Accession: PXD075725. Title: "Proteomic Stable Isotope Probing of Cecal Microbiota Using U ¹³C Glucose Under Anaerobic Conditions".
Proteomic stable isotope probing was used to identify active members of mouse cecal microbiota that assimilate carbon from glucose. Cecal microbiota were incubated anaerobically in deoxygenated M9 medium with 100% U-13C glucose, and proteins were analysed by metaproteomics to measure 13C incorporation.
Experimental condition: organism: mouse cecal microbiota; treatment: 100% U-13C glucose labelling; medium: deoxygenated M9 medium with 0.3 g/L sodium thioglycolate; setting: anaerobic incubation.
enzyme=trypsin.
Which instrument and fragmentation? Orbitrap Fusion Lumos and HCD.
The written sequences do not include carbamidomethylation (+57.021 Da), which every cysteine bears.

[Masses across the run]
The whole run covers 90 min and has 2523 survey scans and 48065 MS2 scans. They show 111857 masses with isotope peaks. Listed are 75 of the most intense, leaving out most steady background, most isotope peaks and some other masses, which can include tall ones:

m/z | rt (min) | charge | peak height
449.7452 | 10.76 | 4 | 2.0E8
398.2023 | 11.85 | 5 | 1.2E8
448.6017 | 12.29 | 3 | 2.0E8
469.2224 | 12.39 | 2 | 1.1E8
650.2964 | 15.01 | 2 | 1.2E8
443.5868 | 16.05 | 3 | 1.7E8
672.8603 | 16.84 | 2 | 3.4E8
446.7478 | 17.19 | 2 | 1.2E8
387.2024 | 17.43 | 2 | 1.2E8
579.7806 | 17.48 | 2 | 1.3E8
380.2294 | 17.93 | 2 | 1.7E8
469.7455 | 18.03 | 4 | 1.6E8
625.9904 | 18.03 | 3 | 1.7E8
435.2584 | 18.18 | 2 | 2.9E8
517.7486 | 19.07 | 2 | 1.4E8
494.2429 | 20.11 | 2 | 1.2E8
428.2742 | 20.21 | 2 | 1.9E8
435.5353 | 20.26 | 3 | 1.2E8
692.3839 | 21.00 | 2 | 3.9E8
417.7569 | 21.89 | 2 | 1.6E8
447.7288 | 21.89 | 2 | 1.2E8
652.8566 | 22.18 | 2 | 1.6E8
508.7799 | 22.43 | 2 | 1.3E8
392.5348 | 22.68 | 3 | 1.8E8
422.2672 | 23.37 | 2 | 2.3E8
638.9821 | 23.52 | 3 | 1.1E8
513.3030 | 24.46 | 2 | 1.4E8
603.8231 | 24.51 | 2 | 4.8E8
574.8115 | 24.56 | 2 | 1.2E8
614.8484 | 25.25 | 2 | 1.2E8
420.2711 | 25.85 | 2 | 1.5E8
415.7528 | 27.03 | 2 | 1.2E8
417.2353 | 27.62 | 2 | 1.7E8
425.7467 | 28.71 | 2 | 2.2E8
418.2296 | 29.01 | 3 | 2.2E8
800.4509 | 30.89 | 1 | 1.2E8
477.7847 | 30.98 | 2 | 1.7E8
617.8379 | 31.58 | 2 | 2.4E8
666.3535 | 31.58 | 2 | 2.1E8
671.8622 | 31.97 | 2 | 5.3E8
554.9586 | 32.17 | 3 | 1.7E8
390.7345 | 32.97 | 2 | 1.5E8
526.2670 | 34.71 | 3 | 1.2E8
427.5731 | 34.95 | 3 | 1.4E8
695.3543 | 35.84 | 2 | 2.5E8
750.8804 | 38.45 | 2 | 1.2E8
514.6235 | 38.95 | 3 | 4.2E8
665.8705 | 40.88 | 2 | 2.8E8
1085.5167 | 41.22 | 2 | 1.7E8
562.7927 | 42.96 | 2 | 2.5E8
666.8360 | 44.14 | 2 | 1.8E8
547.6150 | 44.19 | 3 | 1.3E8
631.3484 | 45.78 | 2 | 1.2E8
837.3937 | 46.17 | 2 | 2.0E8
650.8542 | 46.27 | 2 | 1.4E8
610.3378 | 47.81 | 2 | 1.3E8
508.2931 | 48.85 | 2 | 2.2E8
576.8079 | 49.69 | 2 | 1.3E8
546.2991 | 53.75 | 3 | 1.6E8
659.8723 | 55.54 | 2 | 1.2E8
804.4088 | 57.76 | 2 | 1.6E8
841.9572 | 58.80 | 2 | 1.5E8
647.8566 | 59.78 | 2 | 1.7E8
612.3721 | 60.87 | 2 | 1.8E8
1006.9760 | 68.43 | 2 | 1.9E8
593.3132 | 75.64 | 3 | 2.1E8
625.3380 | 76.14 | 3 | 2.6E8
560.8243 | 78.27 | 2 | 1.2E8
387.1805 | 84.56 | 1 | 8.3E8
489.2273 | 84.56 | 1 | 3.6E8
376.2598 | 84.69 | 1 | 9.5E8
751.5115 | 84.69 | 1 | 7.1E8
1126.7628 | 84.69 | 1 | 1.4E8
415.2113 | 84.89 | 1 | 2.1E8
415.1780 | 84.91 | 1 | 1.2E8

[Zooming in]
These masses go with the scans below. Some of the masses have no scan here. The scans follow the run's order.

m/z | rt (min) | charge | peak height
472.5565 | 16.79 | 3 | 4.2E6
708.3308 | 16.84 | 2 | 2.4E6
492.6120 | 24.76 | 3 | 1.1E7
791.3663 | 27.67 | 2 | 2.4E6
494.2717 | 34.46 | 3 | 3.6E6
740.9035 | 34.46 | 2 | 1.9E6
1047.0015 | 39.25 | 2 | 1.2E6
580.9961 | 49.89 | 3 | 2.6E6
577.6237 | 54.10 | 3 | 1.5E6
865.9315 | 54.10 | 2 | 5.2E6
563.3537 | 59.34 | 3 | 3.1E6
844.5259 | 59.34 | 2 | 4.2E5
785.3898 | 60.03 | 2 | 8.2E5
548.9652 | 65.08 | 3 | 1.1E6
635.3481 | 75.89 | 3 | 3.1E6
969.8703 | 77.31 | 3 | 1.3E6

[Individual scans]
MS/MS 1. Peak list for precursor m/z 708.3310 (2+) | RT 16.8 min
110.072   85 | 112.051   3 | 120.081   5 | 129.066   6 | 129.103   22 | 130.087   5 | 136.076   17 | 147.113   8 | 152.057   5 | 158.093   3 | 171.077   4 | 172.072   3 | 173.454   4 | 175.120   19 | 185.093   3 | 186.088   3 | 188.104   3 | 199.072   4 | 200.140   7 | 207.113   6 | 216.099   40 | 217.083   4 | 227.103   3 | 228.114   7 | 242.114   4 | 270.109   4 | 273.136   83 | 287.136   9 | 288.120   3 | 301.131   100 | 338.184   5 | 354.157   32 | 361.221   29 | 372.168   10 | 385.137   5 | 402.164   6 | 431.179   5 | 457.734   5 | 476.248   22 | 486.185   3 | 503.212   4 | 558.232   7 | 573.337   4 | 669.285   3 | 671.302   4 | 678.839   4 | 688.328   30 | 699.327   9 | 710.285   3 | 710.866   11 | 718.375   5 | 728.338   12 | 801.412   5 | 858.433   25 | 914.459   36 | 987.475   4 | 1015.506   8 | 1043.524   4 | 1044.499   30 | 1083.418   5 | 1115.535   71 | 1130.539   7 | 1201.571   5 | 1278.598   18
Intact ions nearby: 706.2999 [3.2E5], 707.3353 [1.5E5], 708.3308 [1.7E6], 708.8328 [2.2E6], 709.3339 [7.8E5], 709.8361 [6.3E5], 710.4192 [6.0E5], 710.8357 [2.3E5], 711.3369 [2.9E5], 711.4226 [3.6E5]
Top candidate: HYAGEGLPDDSVR (0.99)
Assignments: {"110.072": "immonium H", "129.066": "internal-AG", "136.076": "immonium Y", "158.093": "y1-NH3", "175.120": "y1", "273.136": "a2", "301.131": "b2", "354.157": "b3-H2O", "361.221": "y3", "372.168": "b3", "476.248": "y4", "558.232": "b5", "671.302": "y6-NH3", "688.328": "y6", "699.327": "parent-H2O^2", "728.338": "b7", "801.412": "y7", "858.433": "y8", "987.475": "y9", "1044.499": "y10", "1115.535": "y11", "1278.598": "y12"}

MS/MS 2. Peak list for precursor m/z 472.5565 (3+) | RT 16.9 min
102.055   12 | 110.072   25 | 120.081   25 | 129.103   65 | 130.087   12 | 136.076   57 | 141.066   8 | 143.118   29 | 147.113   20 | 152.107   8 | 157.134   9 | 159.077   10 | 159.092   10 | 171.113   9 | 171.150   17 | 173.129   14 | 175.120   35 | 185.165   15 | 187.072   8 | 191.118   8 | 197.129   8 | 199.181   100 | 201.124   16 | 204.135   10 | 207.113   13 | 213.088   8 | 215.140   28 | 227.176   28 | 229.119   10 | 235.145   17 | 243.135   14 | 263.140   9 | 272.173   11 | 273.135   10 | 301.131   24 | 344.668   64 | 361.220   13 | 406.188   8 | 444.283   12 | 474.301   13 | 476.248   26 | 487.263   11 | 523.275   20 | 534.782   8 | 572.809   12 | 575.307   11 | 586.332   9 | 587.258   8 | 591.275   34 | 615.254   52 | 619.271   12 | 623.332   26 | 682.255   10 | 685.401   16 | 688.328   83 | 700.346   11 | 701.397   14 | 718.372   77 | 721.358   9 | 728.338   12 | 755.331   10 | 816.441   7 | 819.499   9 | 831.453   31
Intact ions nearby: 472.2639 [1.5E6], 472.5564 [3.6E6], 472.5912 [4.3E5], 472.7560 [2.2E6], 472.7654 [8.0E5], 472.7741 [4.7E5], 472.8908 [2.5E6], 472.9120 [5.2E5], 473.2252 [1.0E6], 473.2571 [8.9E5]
The same neutral mass as scan 1, in a different charge state and at about the same time. The peaks in common include scan 1's b2, b7, y1, y3, y4 and y6.
Top candidate: HYAGEGLPDDSVR (0.99)
Assignments: {"102.055": "immonium E", "110.072": "immonium H", "136.076": "immonium Y", "175.120": "y1", "273.135": "a2", "301.131": "b2", "344.668": "y6^2", "361.220": "y3", "476.248": "y4", "587.258": "a6", "591.275": "y5", "615.254": "b6", "688.328": "y6", "700.346": "a7", "728.338": "b7"}

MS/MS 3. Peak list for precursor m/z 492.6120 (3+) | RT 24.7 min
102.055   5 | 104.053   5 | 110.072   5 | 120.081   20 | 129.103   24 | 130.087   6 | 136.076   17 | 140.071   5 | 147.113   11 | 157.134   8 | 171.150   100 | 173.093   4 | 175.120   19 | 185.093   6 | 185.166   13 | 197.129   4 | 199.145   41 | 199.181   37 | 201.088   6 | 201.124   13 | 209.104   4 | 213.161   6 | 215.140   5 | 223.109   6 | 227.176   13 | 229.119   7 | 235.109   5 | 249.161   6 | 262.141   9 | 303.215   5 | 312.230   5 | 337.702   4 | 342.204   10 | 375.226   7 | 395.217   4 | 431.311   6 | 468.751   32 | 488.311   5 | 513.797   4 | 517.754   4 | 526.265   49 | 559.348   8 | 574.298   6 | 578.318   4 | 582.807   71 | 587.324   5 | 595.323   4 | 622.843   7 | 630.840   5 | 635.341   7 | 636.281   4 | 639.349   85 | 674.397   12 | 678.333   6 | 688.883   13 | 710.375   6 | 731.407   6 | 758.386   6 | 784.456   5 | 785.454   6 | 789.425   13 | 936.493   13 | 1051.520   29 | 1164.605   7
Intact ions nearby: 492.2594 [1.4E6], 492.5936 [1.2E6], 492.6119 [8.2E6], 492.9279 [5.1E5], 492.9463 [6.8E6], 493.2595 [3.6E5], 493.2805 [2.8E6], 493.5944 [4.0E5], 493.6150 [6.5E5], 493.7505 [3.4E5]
Top candidate: VVILDFDNEKKR (0.99)
Assignments: {"102.055": "immonium E", "120.081": "immonium F", "171.150": "a2", "175.120": "y1", "185.166": "internal-VI-CO", "199.145": "b2", "199.181": "internal-IL-CO", "201.124": "internal-LD-CO", "213.161": "internal-VI", "227.176": "internal-IL", "229.119": "internal-LD", "303.215": "y2", "312.230": "b3", "337.702": "y5^2", "342.204": "internal-ILD", "395.217": "y6^2", "431.311": "y3", "468.751": "y7^2", "517.754": "y8-NH3^2", "526.265": "y8^2", "574.298": "y9-NH3^2", "582.807": "y9^2", "630.840": "y10-NH3^2", "639.349": "y10^2", "674.397": "y5", "688.883": "y11^2", "789.425": "y6", "936.493": "y7", "1051.520": "y8", "1164.605": "y9"}

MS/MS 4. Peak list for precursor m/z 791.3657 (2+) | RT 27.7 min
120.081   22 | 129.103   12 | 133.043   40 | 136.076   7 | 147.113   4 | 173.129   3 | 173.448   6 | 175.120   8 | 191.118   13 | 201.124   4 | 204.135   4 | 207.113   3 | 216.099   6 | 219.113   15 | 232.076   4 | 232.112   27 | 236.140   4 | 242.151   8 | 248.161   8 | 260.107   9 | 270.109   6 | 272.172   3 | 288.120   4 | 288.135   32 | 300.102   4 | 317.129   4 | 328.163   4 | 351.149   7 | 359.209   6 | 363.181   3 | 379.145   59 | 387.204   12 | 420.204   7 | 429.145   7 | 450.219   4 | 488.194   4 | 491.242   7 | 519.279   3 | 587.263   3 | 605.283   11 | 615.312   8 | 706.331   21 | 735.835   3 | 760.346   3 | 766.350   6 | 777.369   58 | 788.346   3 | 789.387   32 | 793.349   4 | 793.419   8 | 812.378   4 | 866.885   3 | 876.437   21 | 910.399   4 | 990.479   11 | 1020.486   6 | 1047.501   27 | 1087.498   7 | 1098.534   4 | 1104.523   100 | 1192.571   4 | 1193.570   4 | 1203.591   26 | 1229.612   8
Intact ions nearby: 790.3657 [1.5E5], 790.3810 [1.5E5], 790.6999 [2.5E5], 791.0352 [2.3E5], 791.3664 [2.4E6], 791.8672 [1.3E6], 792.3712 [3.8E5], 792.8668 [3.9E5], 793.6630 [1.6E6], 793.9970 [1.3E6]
Top candidate: FACVGGNVATNAGGMR (0.99)
Assignments: {"120.081": "immonium F", "133.043": "immonium C(cam)", "175.120": "y1", "191.118": "a2", "216.099": "internal-TN", "219.113": "b2", "232.076": "internal-AC", "232.112": "internal-CV-CO", "260.107": "internal-CV", "317.129": "internal-CVG", "328.163": "internal-VGGN", "351.149": "a3", "363.181": "y3", "379.145": "b3", "420.204": "y4", "491.242": "y5", "605.283": "y6", "706.331": "y7", "760.346": "y8-NH3", "777.369": "y8", "788.346": "b8-NH3", "876.437": "y9", "990.479": "y10", "1047.501": "y11", "1087.498": "y12-NH3", "1104.523": "y12", "1203.591": "y13"}

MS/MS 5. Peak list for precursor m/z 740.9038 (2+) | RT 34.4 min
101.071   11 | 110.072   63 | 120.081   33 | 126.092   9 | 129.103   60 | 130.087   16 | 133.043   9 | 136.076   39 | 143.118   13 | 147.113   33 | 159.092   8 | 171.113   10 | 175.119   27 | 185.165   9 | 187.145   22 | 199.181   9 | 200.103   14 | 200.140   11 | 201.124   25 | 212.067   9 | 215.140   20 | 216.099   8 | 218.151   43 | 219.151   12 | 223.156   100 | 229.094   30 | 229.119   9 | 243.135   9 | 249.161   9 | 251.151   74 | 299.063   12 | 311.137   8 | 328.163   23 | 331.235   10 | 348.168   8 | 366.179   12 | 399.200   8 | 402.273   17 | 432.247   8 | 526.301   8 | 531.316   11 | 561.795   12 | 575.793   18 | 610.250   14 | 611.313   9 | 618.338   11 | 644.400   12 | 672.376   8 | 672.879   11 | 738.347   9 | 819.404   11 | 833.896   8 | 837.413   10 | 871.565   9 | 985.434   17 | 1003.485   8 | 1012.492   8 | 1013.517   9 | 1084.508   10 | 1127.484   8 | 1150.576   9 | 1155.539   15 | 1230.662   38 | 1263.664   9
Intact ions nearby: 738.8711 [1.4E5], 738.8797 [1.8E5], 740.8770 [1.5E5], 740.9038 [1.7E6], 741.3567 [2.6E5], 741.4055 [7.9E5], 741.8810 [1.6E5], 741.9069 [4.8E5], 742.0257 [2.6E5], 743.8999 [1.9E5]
Top candidate: HIDEDKVIEAIAK (0.99)
Assignments: {"110.072": "immonium H", "129.103": "y1-H2O", "130.087": "y1-NH3", "147.113": "y1", "200.140": "y2-H2O", "201.124": "y2-NH3", "215.140": "internal-IE-CO", "218.151": "y2", "223.156": "a2", "229.119": "internal-ID", "243.135": "internal-IE", "251.151": "b2", "331.235": "y3", "348.168": "b3-H2O", "366.179": "b3", "402.273": "y4", "531.316": "y5", "575.793": "b10^2", "610.250": "b5", "644.400": "y6", "672.376": "y12^2", "672.879": "y12^2 iso1", "738.347": "b6", "819.404": "b7-H2O", "837.413": "b7", "871.565": "y8", "1150.576": "b10", "1230.662": "y11", "1263.664": "b11"}

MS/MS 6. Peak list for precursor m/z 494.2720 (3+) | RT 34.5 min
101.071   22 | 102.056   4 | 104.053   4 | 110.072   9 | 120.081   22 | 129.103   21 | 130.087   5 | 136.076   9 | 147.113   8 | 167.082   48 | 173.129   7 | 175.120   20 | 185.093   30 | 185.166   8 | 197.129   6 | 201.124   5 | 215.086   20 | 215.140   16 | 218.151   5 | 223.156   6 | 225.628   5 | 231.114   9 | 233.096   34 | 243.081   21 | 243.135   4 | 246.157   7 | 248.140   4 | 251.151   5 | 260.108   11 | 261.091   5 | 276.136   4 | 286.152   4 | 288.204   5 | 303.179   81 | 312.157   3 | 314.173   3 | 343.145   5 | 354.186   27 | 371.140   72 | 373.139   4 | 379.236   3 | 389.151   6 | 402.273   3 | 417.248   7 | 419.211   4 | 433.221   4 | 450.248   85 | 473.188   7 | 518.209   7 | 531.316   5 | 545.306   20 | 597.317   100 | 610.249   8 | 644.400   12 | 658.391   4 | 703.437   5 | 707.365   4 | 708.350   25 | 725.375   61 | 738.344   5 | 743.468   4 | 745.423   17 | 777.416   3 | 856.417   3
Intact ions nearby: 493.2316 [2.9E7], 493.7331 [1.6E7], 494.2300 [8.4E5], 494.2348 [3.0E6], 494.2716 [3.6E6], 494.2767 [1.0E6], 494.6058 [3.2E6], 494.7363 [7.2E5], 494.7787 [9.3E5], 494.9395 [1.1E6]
Same neutral mass as scan 5, in a different charge state and at about the same time. Recurring here: scan 5's b2, b5, b6, y1, y2, y4, y5 and y6.
Top candidate: HIDEDKVIEAIAK (0.90)
Assignments: {"102.056": "immonium E", "110.072": "immonium H", "129.103": "y1-H2O", "130.087": "y1-NH3", "147.113": "y1", "201.124": "y2-NH3", "218.151": "y2", "223.156": "a2", "251.151": "b2", "402.273": "y4", "419.211": "b7^2", "531.316": "y5", "610.249": "b5", "644.400": "y6", "738.344": "b6", "743.468": "y7"}
Probable second peptide in the scan: EMQFFGAR (2+), giving y1 175.120, y2 246.157, b2 261.091, y3 303.179, b3 389.151, y4 450.248, y5 597.317, y6 725.375, y7 856.417

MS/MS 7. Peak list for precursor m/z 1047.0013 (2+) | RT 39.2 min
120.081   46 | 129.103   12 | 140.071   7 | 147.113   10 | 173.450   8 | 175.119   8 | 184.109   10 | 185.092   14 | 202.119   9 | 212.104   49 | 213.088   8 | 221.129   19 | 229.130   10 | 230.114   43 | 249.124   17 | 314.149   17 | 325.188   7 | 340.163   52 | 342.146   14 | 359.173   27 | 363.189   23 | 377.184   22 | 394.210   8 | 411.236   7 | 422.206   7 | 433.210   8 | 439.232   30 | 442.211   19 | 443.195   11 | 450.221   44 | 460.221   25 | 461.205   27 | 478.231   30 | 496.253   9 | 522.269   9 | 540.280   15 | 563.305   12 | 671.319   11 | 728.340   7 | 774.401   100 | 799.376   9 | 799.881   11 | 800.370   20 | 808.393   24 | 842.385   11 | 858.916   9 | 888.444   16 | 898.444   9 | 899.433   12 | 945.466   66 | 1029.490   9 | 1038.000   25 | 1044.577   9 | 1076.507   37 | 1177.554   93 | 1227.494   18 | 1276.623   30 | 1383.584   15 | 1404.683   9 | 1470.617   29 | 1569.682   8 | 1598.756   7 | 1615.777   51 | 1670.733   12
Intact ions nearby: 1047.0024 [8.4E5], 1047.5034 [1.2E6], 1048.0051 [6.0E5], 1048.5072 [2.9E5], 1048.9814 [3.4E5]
Top candidate: QTFTPNQVTMGNPNLSSEK (0.99)
Assignments: {"120.081": "immonium F", "129.103": "y1-H2O", "147.113": "y1", "202.119": "a2", "212.104": "b2-H2O", "213.088": "b2-NH3", "221.129": "internal-TF-CO", "230.114": "b2", "249.124": "internal-TF", "325.188": "internal-PNL", "340.163": "internal-PNQ", "359.173": "b3-H2O", "363.189": "y3", "377.184": "b3", "439.232": "internal-PNQV", "450.221": "y4", "460.221": "b4-H2O", "461.205": "b4-NH3", "478.231": "b4", "540.280": "internal-PNQVT", "563.305": "y5", "671.319": "b6-H2O", "774.401": "y7", "799.376": "b7-H2O", "799.881": "y15-NH3^2", "808.393": "y15^2", "858.916": "y16^2", "888.444": "y8", "898.444": "b8-H2O", "899.433": "b8-NH3", "945.466": "y9", "1038.000": "parent-H2O^2", "1076.507": "y10", "1177.554": "y11", "1276.623": "y12", "1404.683": "y13", "1598.756": "y15-NH3", "1615.777": "y15"}

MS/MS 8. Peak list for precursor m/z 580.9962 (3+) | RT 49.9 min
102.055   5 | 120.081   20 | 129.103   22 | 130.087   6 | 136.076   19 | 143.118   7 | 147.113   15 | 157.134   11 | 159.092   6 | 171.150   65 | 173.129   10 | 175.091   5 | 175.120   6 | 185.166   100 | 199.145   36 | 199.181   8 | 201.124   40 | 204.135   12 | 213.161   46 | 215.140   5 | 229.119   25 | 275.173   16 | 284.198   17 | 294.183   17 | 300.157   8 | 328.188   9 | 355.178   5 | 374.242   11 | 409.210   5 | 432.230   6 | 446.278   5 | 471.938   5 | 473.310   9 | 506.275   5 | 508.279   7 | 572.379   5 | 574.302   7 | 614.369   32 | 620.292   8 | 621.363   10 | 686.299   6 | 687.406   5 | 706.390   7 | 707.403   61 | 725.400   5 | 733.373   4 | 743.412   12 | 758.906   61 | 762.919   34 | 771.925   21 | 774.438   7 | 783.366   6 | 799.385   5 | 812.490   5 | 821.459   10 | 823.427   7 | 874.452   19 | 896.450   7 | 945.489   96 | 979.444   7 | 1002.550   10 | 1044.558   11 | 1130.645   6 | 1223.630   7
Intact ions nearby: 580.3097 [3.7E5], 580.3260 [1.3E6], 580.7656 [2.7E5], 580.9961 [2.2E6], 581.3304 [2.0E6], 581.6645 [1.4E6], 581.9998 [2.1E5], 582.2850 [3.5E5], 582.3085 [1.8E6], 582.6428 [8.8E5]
Top candidate: VVEPSVKDLSDVVVAGK (0.99)
Assignments: {"102.055": "immonium E", "129.103": "y1-H2O", "130.087": "y1-NH3", "147.113": "y1", "171.150": "a2", "199.145": "b2", "204.135": "y2", "275.173": "y3", "328.188": "b3", "374.242": "y4", "471.938": "y14^3", "473.310": "y5", "572.379": "y6", "687.406": "y7", "707.403": "y14^2", "725.400": "b14-NH3^2", "762.919": "y15-H2O^2", "771.925": "y15^2", "774.438": "y8", "821.459": "y16^2", "1002.550": "y10", "1130.645": "y11"}

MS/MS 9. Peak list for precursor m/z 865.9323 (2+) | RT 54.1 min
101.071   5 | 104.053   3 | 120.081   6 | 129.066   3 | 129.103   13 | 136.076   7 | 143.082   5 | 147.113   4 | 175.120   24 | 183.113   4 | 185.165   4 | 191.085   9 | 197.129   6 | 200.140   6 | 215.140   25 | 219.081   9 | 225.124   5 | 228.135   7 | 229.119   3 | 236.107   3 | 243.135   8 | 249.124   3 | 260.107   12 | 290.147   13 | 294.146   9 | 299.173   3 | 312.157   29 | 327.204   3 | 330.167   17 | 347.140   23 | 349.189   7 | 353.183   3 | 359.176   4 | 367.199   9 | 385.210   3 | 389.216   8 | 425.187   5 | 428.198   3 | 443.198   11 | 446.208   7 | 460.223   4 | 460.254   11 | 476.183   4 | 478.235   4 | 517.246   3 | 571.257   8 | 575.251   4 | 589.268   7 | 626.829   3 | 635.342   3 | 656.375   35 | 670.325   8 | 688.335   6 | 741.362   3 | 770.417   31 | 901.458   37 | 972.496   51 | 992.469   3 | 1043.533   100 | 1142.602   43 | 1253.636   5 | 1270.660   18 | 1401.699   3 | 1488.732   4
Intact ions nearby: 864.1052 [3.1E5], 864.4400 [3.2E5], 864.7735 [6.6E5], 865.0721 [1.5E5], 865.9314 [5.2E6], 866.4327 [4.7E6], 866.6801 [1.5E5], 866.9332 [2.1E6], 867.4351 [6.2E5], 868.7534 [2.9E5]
Top candidate: EISMQVAAMNPVAVDR (0.99)
Assignments: {"101.071": "immonium Q", "104.053": "immonium M", "143.082": "internal-AA", "175.120": "y1", "191.085": "internal-SM-CO", "197.129": "internal-PV", "200.140": "internal-QV-CO", "215.140": "a2", "219.081": "internal-SM", "225.124": "b2-H2O", "228.135": "internal-QV", "243.135": "b2", "260.107": "internal-MQ", "290.147": "y2", "299.173": "internal-QVA", "312.157": "b3-H2O", "330.167": "b3", "347.140": "internal-SMQ", "359.176": "internal-MQV", "385.210": "internal-VAVD", "389.216": "y3", "443.198": "b4-H2O", "446.208": "internal-SMQV", "460.223": "internal-ISMQ", "460.254": "y4", "478.235": "y9-NH3^2", "571.257": "b5-H2O", "589.268": "b5", "626.829": "y12-H2O^2", "656.375": "y6", "670.325": "b6-H2O", "688.335": "b6", "741.362": "b7-H2O", "770.417": "y7", "901.458": "y8", "972.496": "y9", "1043.533": "y10", "1142.602": "y11", "1253.636": "y12-NH3", "1270.660": "y12", "1401.699": "y13", "1488.732": "y14"}

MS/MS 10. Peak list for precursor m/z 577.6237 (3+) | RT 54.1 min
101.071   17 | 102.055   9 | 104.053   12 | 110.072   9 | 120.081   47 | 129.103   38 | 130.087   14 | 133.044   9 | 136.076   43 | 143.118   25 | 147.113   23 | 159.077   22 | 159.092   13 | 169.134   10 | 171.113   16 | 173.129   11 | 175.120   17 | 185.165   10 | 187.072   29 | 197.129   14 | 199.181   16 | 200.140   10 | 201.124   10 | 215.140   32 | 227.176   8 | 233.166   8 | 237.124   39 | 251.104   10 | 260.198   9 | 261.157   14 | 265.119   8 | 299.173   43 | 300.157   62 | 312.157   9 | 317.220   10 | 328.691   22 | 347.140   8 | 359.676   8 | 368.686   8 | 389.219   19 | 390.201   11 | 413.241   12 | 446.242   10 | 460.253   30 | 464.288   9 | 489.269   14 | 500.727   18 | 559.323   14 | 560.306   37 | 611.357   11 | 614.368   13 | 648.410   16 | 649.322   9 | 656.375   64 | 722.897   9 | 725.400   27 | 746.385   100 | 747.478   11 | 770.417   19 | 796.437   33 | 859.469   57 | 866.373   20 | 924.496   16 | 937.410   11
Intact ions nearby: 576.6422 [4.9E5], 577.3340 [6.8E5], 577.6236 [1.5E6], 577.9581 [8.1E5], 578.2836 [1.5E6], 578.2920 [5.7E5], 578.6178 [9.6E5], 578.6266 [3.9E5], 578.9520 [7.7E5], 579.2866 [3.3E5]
The same neutral mass as scan 9, in a different charge state and at about the same time. Shared peaks include scan 9's y1, y3, y4, y6 and y7.
Top candidate: EISMQVAAMNPVAVDR (0.90)
Assignments: {"101.071": "immonium Q", "102.055": "a1", "104.053": "immonium M", "175.120": "y1", "215.140": "a2", "312.157": "b3-H2O", "328.691": "y6^2", "389.219": "y3", "460.253": "y4", "559.323": "y5", "656.375": "y6", "770.417": "y7"}
Probable second peptide in the scan: KYIDECGAANFFGIK (3+), giving y1 147.113, y2 260.198, y3 317.220, y4 464.288, y5 611.357, b5 649.322, y6 725.400, y7 796.437, b7 866.373, y9 924.496, b8 937.410

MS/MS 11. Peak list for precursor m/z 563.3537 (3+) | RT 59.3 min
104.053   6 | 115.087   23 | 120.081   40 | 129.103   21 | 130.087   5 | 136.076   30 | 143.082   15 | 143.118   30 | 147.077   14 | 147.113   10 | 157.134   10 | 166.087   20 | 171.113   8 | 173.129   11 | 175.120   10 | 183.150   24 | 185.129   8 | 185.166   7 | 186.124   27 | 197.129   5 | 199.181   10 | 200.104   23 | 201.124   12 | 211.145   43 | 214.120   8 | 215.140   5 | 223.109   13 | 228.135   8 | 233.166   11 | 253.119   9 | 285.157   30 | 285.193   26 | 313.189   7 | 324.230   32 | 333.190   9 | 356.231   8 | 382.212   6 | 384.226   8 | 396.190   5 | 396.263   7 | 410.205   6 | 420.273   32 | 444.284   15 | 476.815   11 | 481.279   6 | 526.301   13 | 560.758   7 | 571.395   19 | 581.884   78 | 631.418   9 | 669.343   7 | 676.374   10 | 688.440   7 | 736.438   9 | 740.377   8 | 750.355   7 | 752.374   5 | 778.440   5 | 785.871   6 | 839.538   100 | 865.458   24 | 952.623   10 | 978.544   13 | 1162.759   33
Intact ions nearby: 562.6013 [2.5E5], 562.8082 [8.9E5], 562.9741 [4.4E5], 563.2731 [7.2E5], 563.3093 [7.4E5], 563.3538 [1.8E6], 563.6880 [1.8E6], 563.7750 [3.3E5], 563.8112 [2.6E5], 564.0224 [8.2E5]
Top candidate: AAGINVPIIPGLKPISK (0.99)
Assignments: {"115.087": "a2", "129.103": "y1-H2O", "130.087": "y1-NH3", "143.082": "b2", "147.113": "y1", "200.104": "b3", "285.157": "internal-GIN", "285.193": "a4", "313.189": "b4", "324.230": "internal-PII", "384.226": "internal-GINV", "396.263": "internal-PGLK", "410.205": "b5-NH3", "420.273": "y8^2", "444.284": "y4", "476.815": "y9^2", "526.301": "b6", "581.884": "y11^2", "631.418": "y12^2", "688.440": "y13^2", "736.438": "b8", "839.538": "y8", "952.623": "y9", "1162.759": "y11"}

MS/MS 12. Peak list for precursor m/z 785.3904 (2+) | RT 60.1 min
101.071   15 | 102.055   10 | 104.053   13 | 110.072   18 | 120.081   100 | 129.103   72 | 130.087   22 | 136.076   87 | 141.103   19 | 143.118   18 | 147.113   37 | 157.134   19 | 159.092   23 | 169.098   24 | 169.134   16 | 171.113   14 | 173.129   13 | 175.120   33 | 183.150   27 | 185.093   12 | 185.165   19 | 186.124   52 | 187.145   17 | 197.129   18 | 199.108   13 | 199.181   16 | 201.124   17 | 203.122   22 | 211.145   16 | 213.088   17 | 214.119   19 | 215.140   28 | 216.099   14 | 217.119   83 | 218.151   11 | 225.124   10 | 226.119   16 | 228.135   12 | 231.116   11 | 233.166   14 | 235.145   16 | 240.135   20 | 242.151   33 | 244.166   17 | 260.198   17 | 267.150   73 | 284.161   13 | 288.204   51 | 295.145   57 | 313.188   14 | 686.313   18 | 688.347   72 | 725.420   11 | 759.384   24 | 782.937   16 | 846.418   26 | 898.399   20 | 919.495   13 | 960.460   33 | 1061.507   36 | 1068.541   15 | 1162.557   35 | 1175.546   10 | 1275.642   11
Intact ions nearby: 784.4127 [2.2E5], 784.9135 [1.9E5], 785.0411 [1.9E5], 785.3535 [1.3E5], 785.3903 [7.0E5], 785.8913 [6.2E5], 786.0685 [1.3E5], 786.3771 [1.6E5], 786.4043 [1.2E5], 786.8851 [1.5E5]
Top candidate: FFLTTNSAPGMDLR (0.99)
Assignments: {"104.053": "immonium M", "120.081": "immonium F", "175.120": "y1", "226.119": "internal-APG", "267.150": "a2", "288.204": "y2", "295.145": "b2", "688.347": "y6", "759.384": "y7", "846.418": "y8", "960.460": "y9", "1061.507": "y10", "1162.557": "y11", "1275.642": "y12"}

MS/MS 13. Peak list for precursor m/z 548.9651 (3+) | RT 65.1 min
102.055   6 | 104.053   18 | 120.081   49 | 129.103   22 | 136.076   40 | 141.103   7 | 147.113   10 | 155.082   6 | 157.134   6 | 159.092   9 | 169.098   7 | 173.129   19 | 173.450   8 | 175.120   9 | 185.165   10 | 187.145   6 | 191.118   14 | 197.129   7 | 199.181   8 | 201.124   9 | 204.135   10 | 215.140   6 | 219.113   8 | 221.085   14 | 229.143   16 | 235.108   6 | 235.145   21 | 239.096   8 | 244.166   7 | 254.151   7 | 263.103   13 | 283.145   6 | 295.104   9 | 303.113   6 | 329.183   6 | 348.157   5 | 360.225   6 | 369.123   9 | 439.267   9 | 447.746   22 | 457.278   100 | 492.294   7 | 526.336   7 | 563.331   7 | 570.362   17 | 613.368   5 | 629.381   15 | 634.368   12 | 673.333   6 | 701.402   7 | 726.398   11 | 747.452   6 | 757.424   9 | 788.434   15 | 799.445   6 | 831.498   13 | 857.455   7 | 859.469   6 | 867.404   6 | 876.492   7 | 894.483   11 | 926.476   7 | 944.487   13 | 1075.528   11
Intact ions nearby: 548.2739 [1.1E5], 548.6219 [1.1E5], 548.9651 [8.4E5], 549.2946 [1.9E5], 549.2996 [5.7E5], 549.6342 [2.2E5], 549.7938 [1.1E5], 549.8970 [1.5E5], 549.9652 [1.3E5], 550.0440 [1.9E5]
Top candidate: MGNIKELASMIPGVGK (0.90) or MGNLKELASMIPGVGK (0.10)
The sequence fits with Ile and with Leu.
Assignments (top candidate): {"102.055": "immonium E", "104.053": "immonium M", "129.103": "y1-H2O", "147.113": "y1", "204.135": "y2", "229.143": "y5^2", "254.151": "internal-PGV", "303.113": "b3", "360.225": "y4", "457.278": "y5", "570.362": "y6", "673.333": "b6", "701.402": "y7", "757.424": "y15^2", "788.434": "y8", "857.455": "b8", "859.469": "y9", "926.476": "b9-H2O", "944.487": "b9", "1075.528": "b10"}

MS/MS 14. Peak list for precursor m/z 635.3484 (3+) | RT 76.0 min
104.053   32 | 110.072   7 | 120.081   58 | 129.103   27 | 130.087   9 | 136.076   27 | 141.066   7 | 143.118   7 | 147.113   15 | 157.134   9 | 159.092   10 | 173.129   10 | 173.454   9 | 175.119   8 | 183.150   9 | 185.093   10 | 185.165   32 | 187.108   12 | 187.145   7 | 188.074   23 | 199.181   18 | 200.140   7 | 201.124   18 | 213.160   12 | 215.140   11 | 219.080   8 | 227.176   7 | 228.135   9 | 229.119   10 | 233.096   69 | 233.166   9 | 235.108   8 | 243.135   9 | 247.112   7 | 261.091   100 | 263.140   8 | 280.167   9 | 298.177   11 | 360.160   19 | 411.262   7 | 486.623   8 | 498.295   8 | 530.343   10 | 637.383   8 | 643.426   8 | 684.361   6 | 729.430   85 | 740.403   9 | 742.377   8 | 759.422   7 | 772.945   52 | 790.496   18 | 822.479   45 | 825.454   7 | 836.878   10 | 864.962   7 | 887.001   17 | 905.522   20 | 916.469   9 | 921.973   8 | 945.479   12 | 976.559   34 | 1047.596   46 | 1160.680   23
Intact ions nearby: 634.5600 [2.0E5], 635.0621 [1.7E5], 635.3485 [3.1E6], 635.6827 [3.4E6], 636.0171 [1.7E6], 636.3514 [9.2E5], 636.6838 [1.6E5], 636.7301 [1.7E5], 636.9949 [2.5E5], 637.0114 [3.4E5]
Top candidate: MEVSPSLLAADFLNLRK (0.99)
Assignments: {"104.053": "immonium M", "120.081": "immonium F", "129.103": "y1-H2O", "130.087": "y1-NH3", "147.113": "y1", "173.129": "internal-SL-CO", "185.093": "internal-SP", "187.108": "internal-VS", "199.181": "internal-LL-CO", "200.140": "y3-NH3^2", "201.124": "internal-SL", "227.176": "internal-LL", "228.135": "internal-LN", "229.119": "internal-EV", "233.096": "a2", "261.091": "b2", "280.167": "internal-PSL-H2O", "298.177": "internal-PSL", "360.160": "b3", "411.262": "internal-PSLL", "530.343": "y4", "637.383": "y11^2", "643.426": "y5", "729.430": "y13^2", "772.945": "y14^2", "790.496": "y6", "822.479": "y15^2", "887.001": "y16^2", "905.522": "y7", "976.559": "y8", "1047.596": "y9", "1160.680": "y10"}

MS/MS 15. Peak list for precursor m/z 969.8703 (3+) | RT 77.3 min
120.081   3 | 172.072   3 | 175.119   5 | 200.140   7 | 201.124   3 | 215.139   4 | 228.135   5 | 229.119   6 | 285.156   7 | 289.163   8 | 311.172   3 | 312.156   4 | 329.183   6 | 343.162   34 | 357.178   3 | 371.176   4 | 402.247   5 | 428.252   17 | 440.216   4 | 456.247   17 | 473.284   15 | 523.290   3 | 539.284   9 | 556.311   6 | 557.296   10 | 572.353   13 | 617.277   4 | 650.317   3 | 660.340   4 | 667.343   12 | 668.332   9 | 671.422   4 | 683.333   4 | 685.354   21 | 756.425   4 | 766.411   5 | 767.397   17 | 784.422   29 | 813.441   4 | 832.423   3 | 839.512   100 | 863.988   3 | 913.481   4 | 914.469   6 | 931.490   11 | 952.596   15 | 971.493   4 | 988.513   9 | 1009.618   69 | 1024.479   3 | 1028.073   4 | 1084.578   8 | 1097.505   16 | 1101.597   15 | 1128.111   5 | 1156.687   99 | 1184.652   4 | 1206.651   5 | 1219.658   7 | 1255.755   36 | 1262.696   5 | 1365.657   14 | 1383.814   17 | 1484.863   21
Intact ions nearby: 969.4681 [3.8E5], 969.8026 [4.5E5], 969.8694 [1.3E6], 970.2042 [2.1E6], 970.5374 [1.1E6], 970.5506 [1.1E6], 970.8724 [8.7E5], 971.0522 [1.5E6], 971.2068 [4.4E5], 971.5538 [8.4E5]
Top candidate: GNLVGVISNGTAVLGLGDIGALAGKPVMEGK (0.60)
Assignments: {"172.072": "b2", "285.156": "b3", "523.290": "b6-NH3", "660.340": "y6", "1128.111": "y24^2", "1184.652": "y25^2", "1262.696": "y27^2"}

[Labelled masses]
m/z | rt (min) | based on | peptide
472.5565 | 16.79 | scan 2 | HYAGEGLPDDSVR
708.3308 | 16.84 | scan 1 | HYAGEGLPDDSVR
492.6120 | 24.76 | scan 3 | VVILDFDNEKKR
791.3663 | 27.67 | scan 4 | FACVGGNVATNAGGMR
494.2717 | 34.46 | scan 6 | HIDEDKVIEAIAK
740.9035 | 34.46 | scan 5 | HIDEDKVIEAIAK
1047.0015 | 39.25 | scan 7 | QTFTPNQVTMGNPNLSSEK
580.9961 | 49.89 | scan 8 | VVEPSVKDLSDVVVAGK
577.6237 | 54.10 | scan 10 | EISMQVAAMNPVAVDR
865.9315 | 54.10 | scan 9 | EISMQVAAMNPVAVDR
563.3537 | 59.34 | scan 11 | AAGINVPIIPGLKPISK
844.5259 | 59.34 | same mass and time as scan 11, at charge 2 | AAGINVPIIPGLKPISK
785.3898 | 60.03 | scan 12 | FFLTTNSAPGMDLR
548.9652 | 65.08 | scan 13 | MGNIKELASMIPGVGK
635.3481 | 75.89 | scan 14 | MEVSPSLLAADFLNLRK
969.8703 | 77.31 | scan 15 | GNLVGVISNGTAVLGLGDIGALAGKPVMEGK (uncertain)